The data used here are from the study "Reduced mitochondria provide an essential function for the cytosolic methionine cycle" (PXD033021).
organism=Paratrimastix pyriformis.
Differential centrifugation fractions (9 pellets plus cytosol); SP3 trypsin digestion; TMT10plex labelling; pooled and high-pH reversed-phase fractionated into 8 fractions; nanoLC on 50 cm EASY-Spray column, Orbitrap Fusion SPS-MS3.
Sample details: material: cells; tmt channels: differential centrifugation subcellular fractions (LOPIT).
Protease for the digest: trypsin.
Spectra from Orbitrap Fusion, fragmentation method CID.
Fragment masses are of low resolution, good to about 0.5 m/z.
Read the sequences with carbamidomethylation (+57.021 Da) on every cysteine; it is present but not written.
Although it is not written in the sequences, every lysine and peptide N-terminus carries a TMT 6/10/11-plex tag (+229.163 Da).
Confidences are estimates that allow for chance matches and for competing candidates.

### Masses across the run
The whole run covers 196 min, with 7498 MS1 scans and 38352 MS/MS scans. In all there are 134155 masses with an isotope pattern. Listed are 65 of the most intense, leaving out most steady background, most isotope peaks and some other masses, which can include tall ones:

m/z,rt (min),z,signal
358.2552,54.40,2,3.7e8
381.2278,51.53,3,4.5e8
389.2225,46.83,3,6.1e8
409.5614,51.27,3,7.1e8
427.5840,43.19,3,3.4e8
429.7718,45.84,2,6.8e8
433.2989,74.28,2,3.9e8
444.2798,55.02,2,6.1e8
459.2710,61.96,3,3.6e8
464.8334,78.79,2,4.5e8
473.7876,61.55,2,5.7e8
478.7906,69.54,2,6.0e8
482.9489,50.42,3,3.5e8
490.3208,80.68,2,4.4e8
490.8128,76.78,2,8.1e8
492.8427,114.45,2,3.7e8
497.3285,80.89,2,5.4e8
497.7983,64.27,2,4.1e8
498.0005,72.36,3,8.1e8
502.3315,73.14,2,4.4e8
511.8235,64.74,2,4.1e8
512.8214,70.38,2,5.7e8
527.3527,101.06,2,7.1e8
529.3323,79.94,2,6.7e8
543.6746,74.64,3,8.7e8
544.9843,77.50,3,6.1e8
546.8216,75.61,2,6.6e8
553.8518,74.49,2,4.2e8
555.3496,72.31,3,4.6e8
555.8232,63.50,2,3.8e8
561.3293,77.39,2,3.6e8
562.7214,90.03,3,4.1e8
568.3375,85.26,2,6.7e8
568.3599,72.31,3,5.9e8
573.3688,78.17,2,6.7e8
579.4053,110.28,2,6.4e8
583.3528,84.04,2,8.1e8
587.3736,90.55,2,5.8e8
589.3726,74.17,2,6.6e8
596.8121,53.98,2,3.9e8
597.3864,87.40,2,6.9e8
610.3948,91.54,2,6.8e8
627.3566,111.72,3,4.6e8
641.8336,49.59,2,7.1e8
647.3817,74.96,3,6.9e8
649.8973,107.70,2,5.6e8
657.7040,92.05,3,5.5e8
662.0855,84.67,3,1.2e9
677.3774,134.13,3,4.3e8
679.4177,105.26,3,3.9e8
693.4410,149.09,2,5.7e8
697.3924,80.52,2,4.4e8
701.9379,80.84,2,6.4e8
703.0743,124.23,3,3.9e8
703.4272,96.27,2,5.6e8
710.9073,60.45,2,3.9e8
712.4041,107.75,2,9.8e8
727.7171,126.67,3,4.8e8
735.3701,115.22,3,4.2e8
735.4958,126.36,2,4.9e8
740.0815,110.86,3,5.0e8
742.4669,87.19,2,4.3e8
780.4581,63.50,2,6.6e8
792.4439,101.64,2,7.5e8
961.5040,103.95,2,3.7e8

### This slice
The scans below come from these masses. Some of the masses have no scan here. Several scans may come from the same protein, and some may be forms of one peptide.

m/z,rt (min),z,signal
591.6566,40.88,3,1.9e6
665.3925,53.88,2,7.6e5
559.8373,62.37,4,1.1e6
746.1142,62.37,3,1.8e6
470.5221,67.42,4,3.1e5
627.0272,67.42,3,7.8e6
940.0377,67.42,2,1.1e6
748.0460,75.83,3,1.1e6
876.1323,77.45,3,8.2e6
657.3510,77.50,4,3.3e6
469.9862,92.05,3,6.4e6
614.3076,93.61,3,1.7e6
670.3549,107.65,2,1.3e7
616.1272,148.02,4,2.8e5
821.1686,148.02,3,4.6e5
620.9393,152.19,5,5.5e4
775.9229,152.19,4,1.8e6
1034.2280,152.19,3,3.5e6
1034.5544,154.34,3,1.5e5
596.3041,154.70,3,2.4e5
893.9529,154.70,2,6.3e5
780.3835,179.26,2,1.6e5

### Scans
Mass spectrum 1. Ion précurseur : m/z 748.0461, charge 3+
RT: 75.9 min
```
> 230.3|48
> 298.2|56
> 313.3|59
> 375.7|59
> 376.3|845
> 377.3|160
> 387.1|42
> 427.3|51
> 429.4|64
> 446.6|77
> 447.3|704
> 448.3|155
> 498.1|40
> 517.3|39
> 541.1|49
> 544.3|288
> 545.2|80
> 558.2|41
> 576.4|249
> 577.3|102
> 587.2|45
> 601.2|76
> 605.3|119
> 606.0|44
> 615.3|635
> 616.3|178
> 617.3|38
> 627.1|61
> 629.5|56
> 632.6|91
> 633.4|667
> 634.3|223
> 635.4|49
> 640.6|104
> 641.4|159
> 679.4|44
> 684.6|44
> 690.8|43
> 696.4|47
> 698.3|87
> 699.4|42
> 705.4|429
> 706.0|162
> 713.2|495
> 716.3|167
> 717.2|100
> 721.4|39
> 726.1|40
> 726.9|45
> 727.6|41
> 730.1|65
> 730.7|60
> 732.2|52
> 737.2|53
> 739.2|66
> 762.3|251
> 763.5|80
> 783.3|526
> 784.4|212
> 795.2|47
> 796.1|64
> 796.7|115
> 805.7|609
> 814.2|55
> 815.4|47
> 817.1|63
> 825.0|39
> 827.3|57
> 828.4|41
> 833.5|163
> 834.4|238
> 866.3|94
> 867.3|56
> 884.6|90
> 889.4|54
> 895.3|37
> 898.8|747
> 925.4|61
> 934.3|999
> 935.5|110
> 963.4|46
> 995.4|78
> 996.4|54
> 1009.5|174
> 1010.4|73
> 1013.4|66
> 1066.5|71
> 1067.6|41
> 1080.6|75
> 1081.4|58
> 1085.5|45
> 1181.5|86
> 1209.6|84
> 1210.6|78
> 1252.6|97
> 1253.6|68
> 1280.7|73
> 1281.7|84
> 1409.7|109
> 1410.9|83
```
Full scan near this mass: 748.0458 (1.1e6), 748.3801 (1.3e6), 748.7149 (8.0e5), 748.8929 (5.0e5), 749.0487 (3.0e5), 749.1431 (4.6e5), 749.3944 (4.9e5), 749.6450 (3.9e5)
Annotation:
376.3,y1 +K
447.3,y2 +A
576.4,y3 +E
633.4,y4 +G
762.3,y5 +E
833.5,y6 +A
517.3,y8(2+) +AE
544.3,b3 +DAQ
615.3,b4 +A
783.3,b6 +PA
1009.5,b8 +PE
1080.6,b9 +A
1209.6,b10 +E
605.3,b10(2+)
1280.7,b11 +A
1409.7,b12 +E
705.4,b12(2+)
805.7,b14(2+) +AE
898.8,b16(2+) +GE
934.3,b17(2+) +A
696.4,b12-18(2+)
889.4,b16-18(2+)
377.3,y1+i
448.3,y2+i
545.2,b3+i
577.3,y3+i
616.3,b4+i
634.3,y4+i
763.5,y5+i
784.4,b6+i
1010.4,b8+i
1081.4,b9+i
1210.6,b10+i
Proposed peptide: DAQAPAPEAEAEAEGEAK
Chance of being right: 99%
Competing matches: none in contention
Source protein: Nucleolar GTP-binding protein 2 (PAPYR_4925, A0ABQ8UL22)

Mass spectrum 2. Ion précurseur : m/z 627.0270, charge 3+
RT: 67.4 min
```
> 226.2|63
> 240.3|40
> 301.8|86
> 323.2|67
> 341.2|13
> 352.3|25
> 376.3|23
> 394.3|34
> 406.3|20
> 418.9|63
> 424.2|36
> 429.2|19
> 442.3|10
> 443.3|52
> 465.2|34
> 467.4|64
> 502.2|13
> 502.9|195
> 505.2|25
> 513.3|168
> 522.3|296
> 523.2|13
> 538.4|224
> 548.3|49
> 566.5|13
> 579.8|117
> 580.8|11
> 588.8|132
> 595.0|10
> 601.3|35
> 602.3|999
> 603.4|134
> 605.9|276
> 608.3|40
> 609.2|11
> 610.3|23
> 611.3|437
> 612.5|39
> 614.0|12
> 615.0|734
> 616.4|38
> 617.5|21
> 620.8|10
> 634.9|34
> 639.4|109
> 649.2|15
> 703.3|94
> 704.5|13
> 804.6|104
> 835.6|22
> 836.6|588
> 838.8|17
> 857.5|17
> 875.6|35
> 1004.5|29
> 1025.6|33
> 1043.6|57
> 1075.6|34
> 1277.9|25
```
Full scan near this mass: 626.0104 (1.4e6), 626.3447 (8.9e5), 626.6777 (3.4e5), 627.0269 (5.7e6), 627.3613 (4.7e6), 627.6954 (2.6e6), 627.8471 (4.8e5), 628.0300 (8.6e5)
Annotation:
376.3,y1 +K
505.2,y2 +E
602.3,y3 +P
301.8,y3(2+)
703.3,y4 +T
352.3,y4(2+)
804.6,y5 +T
875.6,y6 +A
1043.6,y8 +PA
634.9,y10(2+) +PQ
443.3,b3 +AAA
611.3,b5 +PA
836.6,b7 +PQ
418.9,b7(2+)
467.4,b8(2+) +P
1004.5,b9 +A
502.9,b9(2+)
1075.6,b10 +A
538.4,b10(2+)
588.8,b11(2+) +T
639.4,b12(2+) +T
1025.6,y8-18
513.3,y8-18(2+)
579.8,b11-18(2+)
522.3,y8(2+) or b4-18
603.4,y3+i
612.5,b5+i
704.5,y4+i
Proposed peptide: AAAPAPQPAATTPEK
Chance of being right: 99%
Competing matches: none in contention
Source protein: Nucleolar GTP-binding protein 2 (PAPYR_4925, A0ABQ8UL22)

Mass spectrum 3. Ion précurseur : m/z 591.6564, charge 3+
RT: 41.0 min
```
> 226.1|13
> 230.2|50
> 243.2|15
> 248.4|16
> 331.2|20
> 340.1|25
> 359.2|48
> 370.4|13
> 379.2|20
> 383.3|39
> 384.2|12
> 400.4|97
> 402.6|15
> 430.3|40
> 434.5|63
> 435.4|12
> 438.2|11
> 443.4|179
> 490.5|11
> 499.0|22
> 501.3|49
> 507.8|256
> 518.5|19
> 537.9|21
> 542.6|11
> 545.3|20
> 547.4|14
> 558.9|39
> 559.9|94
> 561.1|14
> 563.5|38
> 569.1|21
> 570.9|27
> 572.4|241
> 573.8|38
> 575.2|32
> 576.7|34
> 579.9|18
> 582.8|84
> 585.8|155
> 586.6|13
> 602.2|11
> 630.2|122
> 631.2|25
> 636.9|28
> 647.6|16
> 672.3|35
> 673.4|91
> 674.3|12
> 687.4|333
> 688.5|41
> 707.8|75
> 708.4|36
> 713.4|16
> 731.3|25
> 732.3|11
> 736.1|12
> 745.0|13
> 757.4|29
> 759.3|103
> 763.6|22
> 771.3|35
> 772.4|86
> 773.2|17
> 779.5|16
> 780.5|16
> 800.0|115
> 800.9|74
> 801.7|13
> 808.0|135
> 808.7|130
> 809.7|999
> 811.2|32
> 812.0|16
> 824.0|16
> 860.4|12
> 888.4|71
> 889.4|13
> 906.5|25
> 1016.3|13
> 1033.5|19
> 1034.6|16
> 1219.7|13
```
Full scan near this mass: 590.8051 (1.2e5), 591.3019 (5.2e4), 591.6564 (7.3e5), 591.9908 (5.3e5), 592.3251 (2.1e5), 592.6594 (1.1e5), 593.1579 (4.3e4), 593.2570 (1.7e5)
Annotation:
400.4,y4
757.4,y5 +K
443.4,y6(2+) +Q
507.8,y7(2+) +E
572.4,y8(2+) +E
636.9,y9(2+) +E
672.3,y10(2+) +A
707.8,y11(2+) +A
359.2,b1 +E
430.3,b2 +A
501.3,b3 +A
630.2,b4 +E
759.3,b5 +E
888.4,b6 +E
687.4,b8(2+) +QK
800.0,b11(2+) +PAG
383.3,y4-17
563.5,y8-18(2+)
331.2,a1
585.8,p-18(3+)
384.2,y4-17+i
631.2,b4+i
889.4,b6+i
Proposed peptide: EAAEEEQKPAGR
Chance of being right: 99%
Competing matches: none in contention
Source protein: Nucleolar GTP-binding protein 2 (PAPYR_4925, A0ABQ8UL22)

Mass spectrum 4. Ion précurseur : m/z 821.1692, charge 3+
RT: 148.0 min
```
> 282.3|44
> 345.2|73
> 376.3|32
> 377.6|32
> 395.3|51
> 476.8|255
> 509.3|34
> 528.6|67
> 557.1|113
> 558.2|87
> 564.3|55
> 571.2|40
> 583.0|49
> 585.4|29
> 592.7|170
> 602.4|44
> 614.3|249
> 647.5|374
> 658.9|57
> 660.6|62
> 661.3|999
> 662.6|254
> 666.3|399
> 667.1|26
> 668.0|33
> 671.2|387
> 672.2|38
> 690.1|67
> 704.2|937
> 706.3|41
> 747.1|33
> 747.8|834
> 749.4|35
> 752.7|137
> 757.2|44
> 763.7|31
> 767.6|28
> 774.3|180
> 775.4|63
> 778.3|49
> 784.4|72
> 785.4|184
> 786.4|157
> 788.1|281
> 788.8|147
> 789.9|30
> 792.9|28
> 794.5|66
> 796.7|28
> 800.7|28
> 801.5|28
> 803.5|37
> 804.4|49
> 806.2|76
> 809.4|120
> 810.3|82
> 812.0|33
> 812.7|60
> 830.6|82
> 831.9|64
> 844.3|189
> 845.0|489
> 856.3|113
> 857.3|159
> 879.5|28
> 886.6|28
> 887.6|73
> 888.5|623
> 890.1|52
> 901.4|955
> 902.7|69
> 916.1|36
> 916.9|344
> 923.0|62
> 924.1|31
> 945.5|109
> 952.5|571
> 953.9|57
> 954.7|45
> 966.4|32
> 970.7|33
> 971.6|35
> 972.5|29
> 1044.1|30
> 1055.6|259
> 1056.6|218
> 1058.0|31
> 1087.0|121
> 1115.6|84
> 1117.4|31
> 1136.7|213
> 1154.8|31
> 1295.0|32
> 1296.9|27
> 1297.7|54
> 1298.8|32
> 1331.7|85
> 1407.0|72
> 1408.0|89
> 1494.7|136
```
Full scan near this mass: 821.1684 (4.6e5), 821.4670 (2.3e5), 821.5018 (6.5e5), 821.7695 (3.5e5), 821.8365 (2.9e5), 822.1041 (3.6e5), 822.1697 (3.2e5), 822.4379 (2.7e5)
Annotation:
376.3,y1 +K
564.3,y3 +GM
661.3,y4 +P
774.3,y5 +L
887.6,y6 +L
1055.6,y8 +PA
1297.7,y10 +EL
804.4,y12(2+) +YF
647.5,b7(2+)
704.2,b8(2+) +L
752.7,b9(2+) +P
788.1,b10(2+) +A
845.0,b11(2+) +L
901.4,b12(2+) +L
1136.7,a6
775.4,y5+i
1056.6,y8+i
1298.8,y10+i
Proposed peptide: GKIPYFELPALLPGMK
Chance of being right: 99%
Competing matches: none in contention
Source protein: Nucleolar GTP-binding protein 2 (PAPYR_4925, A0ABQ8UL22)

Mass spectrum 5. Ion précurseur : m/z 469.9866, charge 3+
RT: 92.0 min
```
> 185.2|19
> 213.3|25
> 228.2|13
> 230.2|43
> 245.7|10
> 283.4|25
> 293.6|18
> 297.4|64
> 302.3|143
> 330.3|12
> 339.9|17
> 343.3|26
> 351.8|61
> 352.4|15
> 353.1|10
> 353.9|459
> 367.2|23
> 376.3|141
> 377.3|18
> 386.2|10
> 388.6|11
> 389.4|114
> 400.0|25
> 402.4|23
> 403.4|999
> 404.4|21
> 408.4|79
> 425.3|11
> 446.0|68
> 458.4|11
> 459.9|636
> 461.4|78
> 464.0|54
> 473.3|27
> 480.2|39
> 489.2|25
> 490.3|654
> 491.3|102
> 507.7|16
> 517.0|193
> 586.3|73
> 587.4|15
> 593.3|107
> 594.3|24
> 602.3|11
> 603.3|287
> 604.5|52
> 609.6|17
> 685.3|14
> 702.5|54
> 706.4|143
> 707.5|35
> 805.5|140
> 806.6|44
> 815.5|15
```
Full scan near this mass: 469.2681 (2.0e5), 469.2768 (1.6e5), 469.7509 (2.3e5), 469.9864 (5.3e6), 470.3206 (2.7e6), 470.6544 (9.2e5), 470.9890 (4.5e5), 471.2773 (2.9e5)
Annotation:
376.3,y1 +K
490.3,y2 +N
603.3,y3 +L
302.3,y3(2+)
702.5,y4 +V
351.8,y4(2+)
815.5,y5 +L
408.4,y5(2+)
367.2,b1 +H
480.2,b2 +I
593.3,b3 +I
706.4,b4 +L
353.9,b4(2+)
805.5,b5 +V
403.4,b5(2+)
459.9,b6(2+) +L
517.0,b7(2+) +N
473.3,y2-17
586.3,y3-17
377.3,y1+i
491.3,y2+i
587.4,y3-17+i
594.3,b3+i
604.5,y3+i
707.5,b4+i
806.6,b5+i
Proposed peptide: HIILVLNK
Chance of being right: 99%
Competing matches: none in contention
Source protein: Nucleolar GTP-binding protein 2 (PAPYR_4925, A0ABQ8UL22)

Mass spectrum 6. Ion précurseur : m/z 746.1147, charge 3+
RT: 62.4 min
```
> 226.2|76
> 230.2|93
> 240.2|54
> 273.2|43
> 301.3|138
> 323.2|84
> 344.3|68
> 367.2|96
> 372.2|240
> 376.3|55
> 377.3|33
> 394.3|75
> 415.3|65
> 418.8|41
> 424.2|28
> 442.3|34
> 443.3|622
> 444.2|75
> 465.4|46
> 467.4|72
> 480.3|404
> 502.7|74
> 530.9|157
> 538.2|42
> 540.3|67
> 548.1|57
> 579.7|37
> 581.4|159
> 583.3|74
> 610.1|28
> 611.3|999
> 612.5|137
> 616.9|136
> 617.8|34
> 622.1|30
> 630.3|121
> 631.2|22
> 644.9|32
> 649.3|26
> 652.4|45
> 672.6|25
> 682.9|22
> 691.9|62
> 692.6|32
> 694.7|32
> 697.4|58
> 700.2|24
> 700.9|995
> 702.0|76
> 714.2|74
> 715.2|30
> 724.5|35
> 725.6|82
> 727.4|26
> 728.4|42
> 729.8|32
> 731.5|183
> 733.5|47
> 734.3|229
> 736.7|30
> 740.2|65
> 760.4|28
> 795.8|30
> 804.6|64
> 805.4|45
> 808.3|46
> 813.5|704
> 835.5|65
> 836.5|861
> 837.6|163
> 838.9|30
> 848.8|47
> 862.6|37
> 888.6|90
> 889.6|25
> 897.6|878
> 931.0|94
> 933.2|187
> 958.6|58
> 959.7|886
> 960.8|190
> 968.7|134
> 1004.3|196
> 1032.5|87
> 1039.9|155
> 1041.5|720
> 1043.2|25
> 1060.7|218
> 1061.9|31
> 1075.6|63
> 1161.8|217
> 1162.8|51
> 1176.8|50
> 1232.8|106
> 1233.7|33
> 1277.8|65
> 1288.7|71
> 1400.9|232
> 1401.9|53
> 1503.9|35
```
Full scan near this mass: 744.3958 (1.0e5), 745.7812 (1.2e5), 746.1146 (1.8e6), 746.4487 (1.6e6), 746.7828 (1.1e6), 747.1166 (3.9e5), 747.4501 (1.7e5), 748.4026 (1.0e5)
Relative to scan 2, the neutral mass is about 357.26 Da heavier. Recurring here: scan 2's b3, b5, b7, b10 and y1. Shifted by that mass, divided by the ion's charge: that scan's y2 to 862.6 (y3 here), y3 to 959.7 (y4 here), y3(2+) to 480.3 (y4(2+) here), y4 to 1060.7 (y5 here), y4(2+) to 530.9 (y5(2+) here).
Annotation:
376.3,y1 +K
733.5,y2 +K
367.2,y2(2+)
862.6,y3 +E
959.7,y4 +P
480.3,y4(2+)
1060.7,y5 +T
530.9,y5(2+)
1161.8,y6 +T
581.4,y6(2+)
1232.8,y7 +A
616.9,y7(2+)
652.4,y8(2+) +A
1400.9,y9 +P
700.9,y9(2+)
813.5,y11(2+) +PQ
897.6,y13(2+) +PA
933.2,y14(2+) +A
968.7,y15(2+) +A
301.3,b1 +A
372.2,b2 +A
443.3,b3 +A
540.3,b4 +P
611.3,b5 +A
836.5,b7 +PQ
1075.6,b10 +PAA
1176.8,b11 +T
1277.8,b12 +T
1503.9,b14 +PE
931.0,b15(2+) +K
888.6,y13-18(2+)
630.3,b12-18(2+)
273.2,a1
344.3,a2
415.3,a3
444.2,b3+i
612.5,b5+i
837.6,b7+i
960.8,y4+i
1061.9,y5+i
1162.8,y6+i
1233.7,y7+i
1401.9,y9+i
Proposed peptide: AAAPAPQPAATTPEKK
Chance of being right: 99%
Competing matches: none in contention
Source protein: Nucleolar GTP-binding protein 2 (PAPYR_4925, A0ABQ8UL22)

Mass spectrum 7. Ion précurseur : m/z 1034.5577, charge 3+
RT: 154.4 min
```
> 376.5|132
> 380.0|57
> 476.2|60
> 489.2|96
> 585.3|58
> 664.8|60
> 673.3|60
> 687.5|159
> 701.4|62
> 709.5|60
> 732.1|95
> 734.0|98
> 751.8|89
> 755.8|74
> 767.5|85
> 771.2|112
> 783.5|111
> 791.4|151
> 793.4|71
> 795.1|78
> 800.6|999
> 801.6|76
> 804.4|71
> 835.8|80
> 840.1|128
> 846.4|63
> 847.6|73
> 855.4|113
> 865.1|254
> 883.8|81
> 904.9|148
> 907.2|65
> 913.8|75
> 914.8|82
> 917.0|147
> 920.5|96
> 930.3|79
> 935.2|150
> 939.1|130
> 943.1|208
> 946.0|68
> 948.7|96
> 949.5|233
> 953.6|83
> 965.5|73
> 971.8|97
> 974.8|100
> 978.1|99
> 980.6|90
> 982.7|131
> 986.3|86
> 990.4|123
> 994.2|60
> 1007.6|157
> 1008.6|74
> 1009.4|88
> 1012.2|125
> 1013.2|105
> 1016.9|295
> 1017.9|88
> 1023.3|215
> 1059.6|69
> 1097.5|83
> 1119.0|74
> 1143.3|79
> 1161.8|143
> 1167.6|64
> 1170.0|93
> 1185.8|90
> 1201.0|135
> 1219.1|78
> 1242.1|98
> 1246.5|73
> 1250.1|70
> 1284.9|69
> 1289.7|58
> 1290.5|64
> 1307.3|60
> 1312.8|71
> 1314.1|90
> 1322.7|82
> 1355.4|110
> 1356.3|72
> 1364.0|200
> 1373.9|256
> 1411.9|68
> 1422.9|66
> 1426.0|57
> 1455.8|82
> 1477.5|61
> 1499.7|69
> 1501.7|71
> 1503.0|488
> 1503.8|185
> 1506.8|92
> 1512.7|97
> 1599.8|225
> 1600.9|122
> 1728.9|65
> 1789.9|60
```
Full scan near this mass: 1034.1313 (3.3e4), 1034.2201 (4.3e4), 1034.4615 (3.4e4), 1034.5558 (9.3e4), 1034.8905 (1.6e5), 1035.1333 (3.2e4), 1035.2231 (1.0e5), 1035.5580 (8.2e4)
Annotation:
376.5,y1 +K
1728.9,y14
865.1,y14(2+)
914.8,y15(2+) +V
1185.8,y20(2+)
1242.1,y21(2+) +I
847.6,b5
1007.6,b6 +C
1161.8,b8 +PG
1373.9,b10 +IV
1201.0,b20(2+)
1307.3,b22(2+) +LV
1364.0,b23(2+) +L
1008.6,b6+i
Proposed peptide: IYLIDCPGIVQPGPN[Deamidated]DTDSDLVLK
Chance of being right: 60%
Competing matches: IYLIDCPGIVQ[Deamidated]PGPNDTDSDLVLK 10%
Too few site-determining ions to place the modification firmly.
Source protein: Nucleolar GTP-binding protein 2 (PAPYR_4925, A0ABQ8UL22), if the peptide is right

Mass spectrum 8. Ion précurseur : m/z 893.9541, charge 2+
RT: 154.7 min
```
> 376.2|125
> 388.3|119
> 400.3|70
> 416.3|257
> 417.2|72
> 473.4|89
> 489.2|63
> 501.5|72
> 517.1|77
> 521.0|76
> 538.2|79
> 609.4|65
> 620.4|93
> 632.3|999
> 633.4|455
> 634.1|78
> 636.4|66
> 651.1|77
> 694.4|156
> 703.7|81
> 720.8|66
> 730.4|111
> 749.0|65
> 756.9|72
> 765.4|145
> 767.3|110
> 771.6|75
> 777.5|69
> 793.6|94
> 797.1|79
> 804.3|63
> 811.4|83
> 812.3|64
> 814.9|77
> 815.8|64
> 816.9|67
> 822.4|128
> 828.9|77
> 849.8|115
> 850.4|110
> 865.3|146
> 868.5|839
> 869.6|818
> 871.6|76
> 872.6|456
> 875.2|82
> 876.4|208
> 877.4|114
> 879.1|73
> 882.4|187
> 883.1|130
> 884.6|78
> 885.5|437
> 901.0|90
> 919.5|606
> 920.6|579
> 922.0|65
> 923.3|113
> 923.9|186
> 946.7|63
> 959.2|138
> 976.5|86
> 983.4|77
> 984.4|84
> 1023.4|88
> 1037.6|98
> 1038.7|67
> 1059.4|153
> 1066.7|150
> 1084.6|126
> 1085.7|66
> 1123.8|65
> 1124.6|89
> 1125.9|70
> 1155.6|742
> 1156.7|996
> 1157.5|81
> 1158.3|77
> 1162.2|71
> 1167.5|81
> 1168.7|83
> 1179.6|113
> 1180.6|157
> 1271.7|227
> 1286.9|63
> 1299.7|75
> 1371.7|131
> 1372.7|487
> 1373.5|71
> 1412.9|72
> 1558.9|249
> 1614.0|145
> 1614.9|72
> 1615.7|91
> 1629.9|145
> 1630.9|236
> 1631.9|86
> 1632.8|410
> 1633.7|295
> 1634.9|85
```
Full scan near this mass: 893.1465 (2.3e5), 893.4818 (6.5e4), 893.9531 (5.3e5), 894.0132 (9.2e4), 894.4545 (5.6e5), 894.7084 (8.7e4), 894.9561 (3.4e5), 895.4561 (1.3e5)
Annotation:
868.5,y7
983.4,y8 +D
1084.6,y9 +T
1155.6,y10 +A
1371.7,y12 +TD
416.3,b1 +W
632.3,b3 +TD
919.5,b6 +ATD
1179.6,b8 +FL
376.2,y3-17
850.4,y7-18
388.3,a1
489.2,a2
417.2,b1+i
633.4,b3+i
1085.7,y9+i
Proposed peptide: WTDATDFLSQFAR
Chance of being right: 99%
Competing matches: none in contention
Source protein: Nucleolar GTP-binding protein 2 (PAPYR_4925, A0ABQ8UL22)

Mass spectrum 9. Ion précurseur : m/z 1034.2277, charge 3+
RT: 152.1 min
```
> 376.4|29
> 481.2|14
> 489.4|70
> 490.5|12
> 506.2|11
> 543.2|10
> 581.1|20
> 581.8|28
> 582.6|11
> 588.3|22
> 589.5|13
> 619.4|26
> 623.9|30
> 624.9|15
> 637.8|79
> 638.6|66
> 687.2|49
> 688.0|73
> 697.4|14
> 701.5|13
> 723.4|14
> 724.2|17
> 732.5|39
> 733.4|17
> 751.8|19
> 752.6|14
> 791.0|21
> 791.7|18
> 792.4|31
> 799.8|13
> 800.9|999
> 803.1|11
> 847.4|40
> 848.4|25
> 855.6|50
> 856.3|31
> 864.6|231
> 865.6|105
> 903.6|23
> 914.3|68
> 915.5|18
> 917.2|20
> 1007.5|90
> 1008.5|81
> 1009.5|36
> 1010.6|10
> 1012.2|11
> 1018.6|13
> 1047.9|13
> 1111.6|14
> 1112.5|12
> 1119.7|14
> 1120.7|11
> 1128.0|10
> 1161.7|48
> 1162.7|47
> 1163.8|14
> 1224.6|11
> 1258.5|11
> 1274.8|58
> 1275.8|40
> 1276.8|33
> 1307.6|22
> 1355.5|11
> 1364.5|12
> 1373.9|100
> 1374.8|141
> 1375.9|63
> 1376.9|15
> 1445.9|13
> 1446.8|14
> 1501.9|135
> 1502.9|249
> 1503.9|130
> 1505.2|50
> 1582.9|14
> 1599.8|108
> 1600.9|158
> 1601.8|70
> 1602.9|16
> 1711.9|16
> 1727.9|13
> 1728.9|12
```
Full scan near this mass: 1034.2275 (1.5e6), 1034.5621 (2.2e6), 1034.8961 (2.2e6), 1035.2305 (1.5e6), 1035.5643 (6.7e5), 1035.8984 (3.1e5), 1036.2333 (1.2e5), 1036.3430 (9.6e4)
Annotation:
376.4,y1 +K
489.4,y2 +L
903.6,y6
1502.9,y12
1599.8,y13 +P
800.9,y13(2+)
864.6,y14(2+) +Q
914.3,y15(2+) +V
619.4,b3 +IYL
732.5,b4 +I
1007.5,b6 +DC
1161.7,b8 +PG
1274.8,b9 +I
1373.9,b10 +V
1501.9,b11 +Q
855.6,y14-18(2+)
791.0,b12-18(2+)
490.5,y2+i
733.4,b4+i
1275.8,b9+i
1503.9,y12+i
Proposed peptide: IYLIDCPGIVQPGPNDTDSDLVLK
Chance of being right: 99%
Competing matches: none in contention
Source protein: Nucleolar GTP-binding protein 2 (PAPYR_4925, A0ABQ8UL22)

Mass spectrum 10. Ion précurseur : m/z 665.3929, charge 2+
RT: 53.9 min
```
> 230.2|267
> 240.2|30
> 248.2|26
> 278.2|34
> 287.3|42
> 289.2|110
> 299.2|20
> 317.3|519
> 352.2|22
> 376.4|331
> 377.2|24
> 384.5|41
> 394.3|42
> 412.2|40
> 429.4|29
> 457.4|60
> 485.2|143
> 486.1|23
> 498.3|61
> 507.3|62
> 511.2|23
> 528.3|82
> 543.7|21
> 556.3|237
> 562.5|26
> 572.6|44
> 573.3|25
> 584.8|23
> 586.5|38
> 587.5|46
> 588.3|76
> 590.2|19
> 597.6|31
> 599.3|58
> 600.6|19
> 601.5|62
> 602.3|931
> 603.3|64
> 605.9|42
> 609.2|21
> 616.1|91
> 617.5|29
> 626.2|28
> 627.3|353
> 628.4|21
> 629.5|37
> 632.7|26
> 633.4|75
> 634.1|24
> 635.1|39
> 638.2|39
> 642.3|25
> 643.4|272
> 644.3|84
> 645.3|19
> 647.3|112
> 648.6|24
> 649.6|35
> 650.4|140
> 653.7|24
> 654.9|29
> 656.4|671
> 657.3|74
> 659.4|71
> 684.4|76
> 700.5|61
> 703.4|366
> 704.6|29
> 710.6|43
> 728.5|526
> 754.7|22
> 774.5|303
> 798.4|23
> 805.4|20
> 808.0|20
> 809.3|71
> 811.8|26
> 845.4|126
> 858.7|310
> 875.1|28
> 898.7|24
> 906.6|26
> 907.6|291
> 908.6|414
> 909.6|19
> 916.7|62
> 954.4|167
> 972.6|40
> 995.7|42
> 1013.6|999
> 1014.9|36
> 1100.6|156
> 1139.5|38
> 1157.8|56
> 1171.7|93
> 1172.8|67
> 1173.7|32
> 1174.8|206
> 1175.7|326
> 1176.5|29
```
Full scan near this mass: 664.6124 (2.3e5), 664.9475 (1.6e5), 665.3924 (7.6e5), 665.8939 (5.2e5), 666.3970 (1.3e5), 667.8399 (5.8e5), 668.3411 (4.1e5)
Annotation:
376.4,y1 +K
602.3,y3 +PE
703.4,y4 +T
774.5,y5 +A
845.4,y6 +A
1013.6,y8 +PA
317.3,b1 +S
485.2,b3 +PA
556.3,b4 +A
627.3,b5 +A
728.5,b6 +T
954.4,b8 +PE
289.2,a1
457.4,a3
528.3,a4
656.4,p-18(2+)
377.2,y1+i
486.1,b3+i
603.3,y3+i
628.4,b5+i
Proposed peptide: SPAAATPEK
Chance of being right: 99%
Competing matches: none in contention
Source protein: Nucleolar GTP-binding protein 2 (PAPYR_4925, A0ABQ8UL22)

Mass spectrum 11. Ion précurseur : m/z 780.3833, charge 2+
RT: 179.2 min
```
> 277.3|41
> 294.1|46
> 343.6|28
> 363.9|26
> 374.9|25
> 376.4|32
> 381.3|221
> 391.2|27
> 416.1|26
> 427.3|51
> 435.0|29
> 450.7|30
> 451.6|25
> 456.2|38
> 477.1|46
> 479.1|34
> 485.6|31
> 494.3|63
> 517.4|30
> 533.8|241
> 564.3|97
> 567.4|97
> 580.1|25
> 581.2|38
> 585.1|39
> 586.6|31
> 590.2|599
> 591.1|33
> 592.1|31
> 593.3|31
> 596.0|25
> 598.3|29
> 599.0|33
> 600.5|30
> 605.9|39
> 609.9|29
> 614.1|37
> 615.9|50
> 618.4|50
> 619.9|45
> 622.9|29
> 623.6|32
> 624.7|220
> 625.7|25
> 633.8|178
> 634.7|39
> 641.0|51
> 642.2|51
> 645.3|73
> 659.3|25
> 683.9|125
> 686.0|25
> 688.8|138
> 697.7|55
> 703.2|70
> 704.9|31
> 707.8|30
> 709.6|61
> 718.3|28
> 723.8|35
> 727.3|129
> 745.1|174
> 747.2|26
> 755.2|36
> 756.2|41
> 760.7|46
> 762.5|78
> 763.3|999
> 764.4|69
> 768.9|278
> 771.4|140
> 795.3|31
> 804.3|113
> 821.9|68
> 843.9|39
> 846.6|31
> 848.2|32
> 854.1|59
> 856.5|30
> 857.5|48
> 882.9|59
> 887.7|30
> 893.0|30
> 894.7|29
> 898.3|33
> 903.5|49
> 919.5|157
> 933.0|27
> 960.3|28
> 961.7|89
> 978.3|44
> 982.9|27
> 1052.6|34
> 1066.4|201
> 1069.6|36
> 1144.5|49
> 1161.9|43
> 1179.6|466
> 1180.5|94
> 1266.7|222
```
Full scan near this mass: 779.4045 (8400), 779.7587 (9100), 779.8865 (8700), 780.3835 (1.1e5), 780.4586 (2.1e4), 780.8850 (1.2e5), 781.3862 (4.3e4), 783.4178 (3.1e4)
Relative to scan 8, the neutral mass is about 227.14 Da lighter. Shared peaks include that scan's b1, b6 and b8. Moved by the same mass: that scan's y9 to 857.5 (y7 here), y12 to 1144.5 (y10 here).
Annotation:
294.1,y2 +QF
381.3,y3 +S
494.3,y4 +L
857.5,y7 +TDF
1144.5,y10 +TDA
416.1,b1 +W
517.4,b2 +T
703.2,b4 +DA
804.3,b5 +T
919.5,b6 +D
1066.4,b7 +F
1179.6,b8 +L
1266.7,b9 +S
771.4,p-18(2+)
1180.5,b8+i
Proposed peptide: WTDATDFLSQF
Chance of being right: 99%
Competing matches: none in contention
Source protein: Nucleolar GTP-binding protein 2 (PAPYR_4925, A0ABQ8UL22)

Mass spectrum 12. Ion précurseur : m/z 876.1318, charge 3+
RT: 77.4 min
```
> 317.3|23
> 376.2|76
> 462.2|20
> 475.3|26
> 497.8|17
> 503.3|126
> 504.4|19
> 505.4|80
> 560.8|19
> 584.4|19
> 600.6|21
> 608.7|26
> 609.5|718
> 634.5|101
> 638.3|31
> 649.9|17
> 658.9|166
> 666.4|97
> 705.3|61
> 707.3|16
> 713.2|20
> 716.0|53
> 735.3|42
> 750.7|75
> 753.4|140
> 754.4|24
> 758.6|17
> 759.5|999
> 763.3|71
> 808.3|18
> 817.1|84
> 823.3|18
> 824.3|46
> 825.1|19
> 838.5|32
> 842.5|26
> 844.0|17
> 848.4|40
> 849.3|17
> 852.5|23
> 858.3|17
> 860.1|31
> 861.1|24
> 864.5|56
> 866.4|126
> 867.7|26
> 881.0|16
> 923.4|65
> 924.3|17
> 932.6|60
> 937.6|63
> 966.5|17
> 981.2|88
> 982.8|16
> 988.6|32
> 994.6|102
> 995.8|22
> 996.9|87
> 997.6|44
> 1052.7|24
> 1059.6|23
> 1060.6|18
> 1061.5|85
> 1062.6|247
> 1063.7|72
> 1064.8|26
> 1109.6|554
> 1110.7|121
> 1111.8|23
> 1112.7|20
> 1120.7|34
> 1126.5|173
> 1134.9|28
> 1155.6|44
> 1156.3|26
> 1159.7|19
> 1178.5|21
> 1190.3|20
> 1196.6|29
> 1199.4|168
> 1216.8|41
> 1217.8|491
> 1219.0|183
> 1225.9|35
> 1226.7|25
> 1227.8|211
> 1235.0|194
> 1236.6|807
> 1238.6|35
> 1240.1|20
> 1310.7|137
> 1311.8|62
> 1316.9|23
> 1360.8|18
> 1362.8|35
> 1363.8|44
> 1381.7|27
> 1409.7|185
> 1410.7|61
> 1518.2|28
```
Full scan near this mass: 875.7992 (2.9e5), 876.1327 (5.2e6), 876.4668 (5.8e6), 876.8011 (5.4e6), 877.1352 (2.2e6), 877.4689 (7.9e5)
Annotation:
376.2,y1 +K
505.4,y2 +E
634.5,y3 +E
1120.7,y5 +KE
1217.8,y6 +P
609.5,y6(2+)
1316.9,y7 +V
658.9,y7(2+)
716.0,y8(2+) +N
759.5,y9(2+) +S
817.1,y10(2+) +D
852.5,y11(2+) +A
937.6,y13(2+) +LG
981.2,y14(2+) +S
1062.6,y15(2+) +Y
1155.6,y17(2+) +GE
317.3,b1 +S
503.3,b3 +GE
666.4,b4 +Y
753.4,b5 +S
866.4,b6 +L
994.6,b8 +GA
1109.6,b9 +D
1196.6,b10 +S
1310.7,b11 +N
1409.7,b12 +V
705.3,b12(2+)
932.6,b14(2+) +PK
996.9,b15(2+) +E
1061.5,b16(2+) +E
1126.5,b17(2+) +E
475.3,a3
838.5,a6
504.4,b3+i
754.4,b5+i
1110.7,b9+i
1219.0,y6+i
1311.8,b11+i
1410.7,b12+i
Proposed peptide: SGEYSLGADSNVPKEEEK
Chance of being right: 99%
Competing matches: none in contention
Source protein: Nucleolar GTP-binding protein 2 (PAPYR_4925, A0ABQ8UL22)

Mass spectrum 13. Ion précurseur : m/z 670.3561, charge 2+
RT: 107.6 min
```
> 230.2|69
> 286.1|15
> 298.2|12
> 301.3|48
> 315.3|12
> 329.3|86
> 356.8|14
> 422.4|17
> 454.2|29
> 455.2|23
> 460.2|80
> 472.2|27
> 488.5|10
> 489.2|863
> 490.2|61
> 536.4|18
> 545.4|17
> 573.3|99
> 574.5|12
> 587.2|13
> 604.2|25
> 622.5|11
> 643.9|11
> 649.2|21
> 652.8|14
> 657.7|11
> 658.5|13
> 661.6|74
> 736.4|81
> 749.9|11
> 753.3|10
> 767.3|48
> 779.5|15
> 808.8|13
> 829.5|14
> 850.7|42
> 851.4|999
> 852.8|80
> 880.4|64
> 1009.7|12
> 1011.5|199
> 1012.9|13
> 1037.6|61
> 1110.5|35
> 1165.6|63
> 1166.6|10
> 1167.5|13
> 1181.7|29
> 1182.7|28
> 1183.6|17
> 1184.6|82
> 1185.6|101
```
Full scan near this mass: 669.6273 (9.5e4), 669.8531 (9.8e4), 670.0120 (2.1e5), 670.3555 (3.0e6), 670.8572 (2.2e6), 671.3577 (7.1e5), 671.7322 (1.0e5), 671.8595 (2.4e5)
Annotation:
489.2,y3 +WQR
604.2,y4 +D
767.3,y5 +Y
880.4,y6 +L
1011.5,y7 +M
329.3,b1 +V
460.2,b2 +M
573.3,b3 +L
736.4,b4 +Y
851.4,b5 +D
1037.6,b6 +W
1165.6,b7 +Q
472.2,y3-17
301.3,a1
490.2,y3+i
1166.6,b7+i
Proposed peptide: VMLYDWQR
Chance of being right: 99%
Competing matches: none in contention
Source protein: Nucleolar GTP-binding protein 2 (PAPYR_4925, A0ABQ8UL22)

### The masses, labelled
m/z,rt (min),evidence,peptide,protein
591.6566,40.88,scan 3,EAAEEEQKPAGR,Nucleolar GTP-binding protein 2 (A0ABQ8UL22)
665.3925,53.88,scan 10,SPAAATPEK,Nucleolar GTP-binding protein 2 (A0ABQ8UL22)
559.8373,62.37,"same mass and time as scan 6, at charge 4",AAAPAPQPAATTPEKK,Nucleolar GTP-binding protein 2 (A0ABQ8UL22)
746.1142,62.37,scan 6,AAAPAPQPAATTPEKK,Nucleolar GTP-binding protein 2 (A0ABQ8UL22)
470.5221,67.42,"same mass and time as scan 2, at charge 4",AAAPAPQPAATTPEK,Nucleolar GTP-binding protein 2 (A0ABQ8UL22)
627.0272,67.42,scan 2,AAAPAPQPAATTPEK,Nucleolar GTP-binding protein 2 (A0ABQ8UL22)
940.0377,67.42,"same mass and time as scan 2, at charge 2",AAAPAPQPAATTPEK,Nucleolar GTP-binding protein 2 (A0ABQ8UL22)
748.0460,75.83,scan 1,DAQAPAPEAEAEAEGEAK,Nucleolar GTP-binding protein 2 (A0ABQ8UL22)
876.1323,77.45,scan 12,SGEYSLGADSNVPKEEEK,Nucleolar GTP-binding protein 2 (A0ABQ8UL22)
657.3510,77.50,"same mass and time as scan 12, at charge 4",SGEYSLGADSNVPKEEEK,Nucleolar GTP-binding protein 2 (A0ABQ8UL22)
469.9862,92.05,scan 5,HIILVLNK,Nucleolar GTP-binding protein 2 (A0ABQ8UL22)
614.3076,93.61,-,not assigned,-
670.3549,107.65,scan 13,VMLYDWQR,Nucleolar GTP-binding protein 2 (A0ABQ8UL22)
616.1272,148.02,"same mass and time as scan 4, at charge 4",GKIPYFELPALLPGMK,Nucleolar GTP-binding protein 2 (A0ABQ8UL22)
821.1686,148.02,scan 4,GKIPYFELPALLPGMK,Nucleolar GTP-binding protein 2 (A0ABQ8UL22)
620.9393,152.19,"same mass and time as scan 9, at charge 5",IYLIDCPGIVQPGPNDTDSDLVLK,Nucleolar GTP-binding protein 2 (A0ABQ8UL22)
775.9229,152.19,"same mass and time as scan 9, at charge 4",IYLIDCPGIVQPGPNDTDSDLVLK,Nucleolar GTP-binding protein 2 (A0ABQ8UL22)
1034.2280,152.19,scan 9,IYLIDCPGIVQPGPNDTDSDLVLK,Nucleolar GTP-binding protein 2 (A0ABQ8UL22)
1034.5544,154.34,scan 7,IYLIDCPGIVQPGPN[Deamidated]DTDSDLVLK (uncertain),"Nucleolar GTP-binding protein 2 (A0ABQ8UL22), if the peptide is right"
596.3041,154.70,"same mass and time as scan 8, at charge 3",WTDATDFLSQFAR,Nucleolar GTP-binding protein 2 (A0ABQ8UL22)
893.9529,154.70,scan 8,WTDATDFLSQFAR,Nucleolar GTP-binding protein 2 (A0ABQ8UL22)
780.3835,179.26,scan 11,WTDATDFLSQF,Nucleolar GTP-binding protein 2 (A0ABQ8UL22)

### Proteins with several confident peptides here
- Scans 1, 2, 3, 4, 5, 6, 8, 9, 10, 11, 12 and 13: 12 peptides of Nucleolar GTP-binding protein 2 (PAPYR_4925, A0ABQ8UL22). These scans cover residues 189-206, 265-272, 373-396, 432-444, 463-486, 520-537, 631-642, 813-828 and 865-873 of its 923 residues. Scan 7 may belong here too.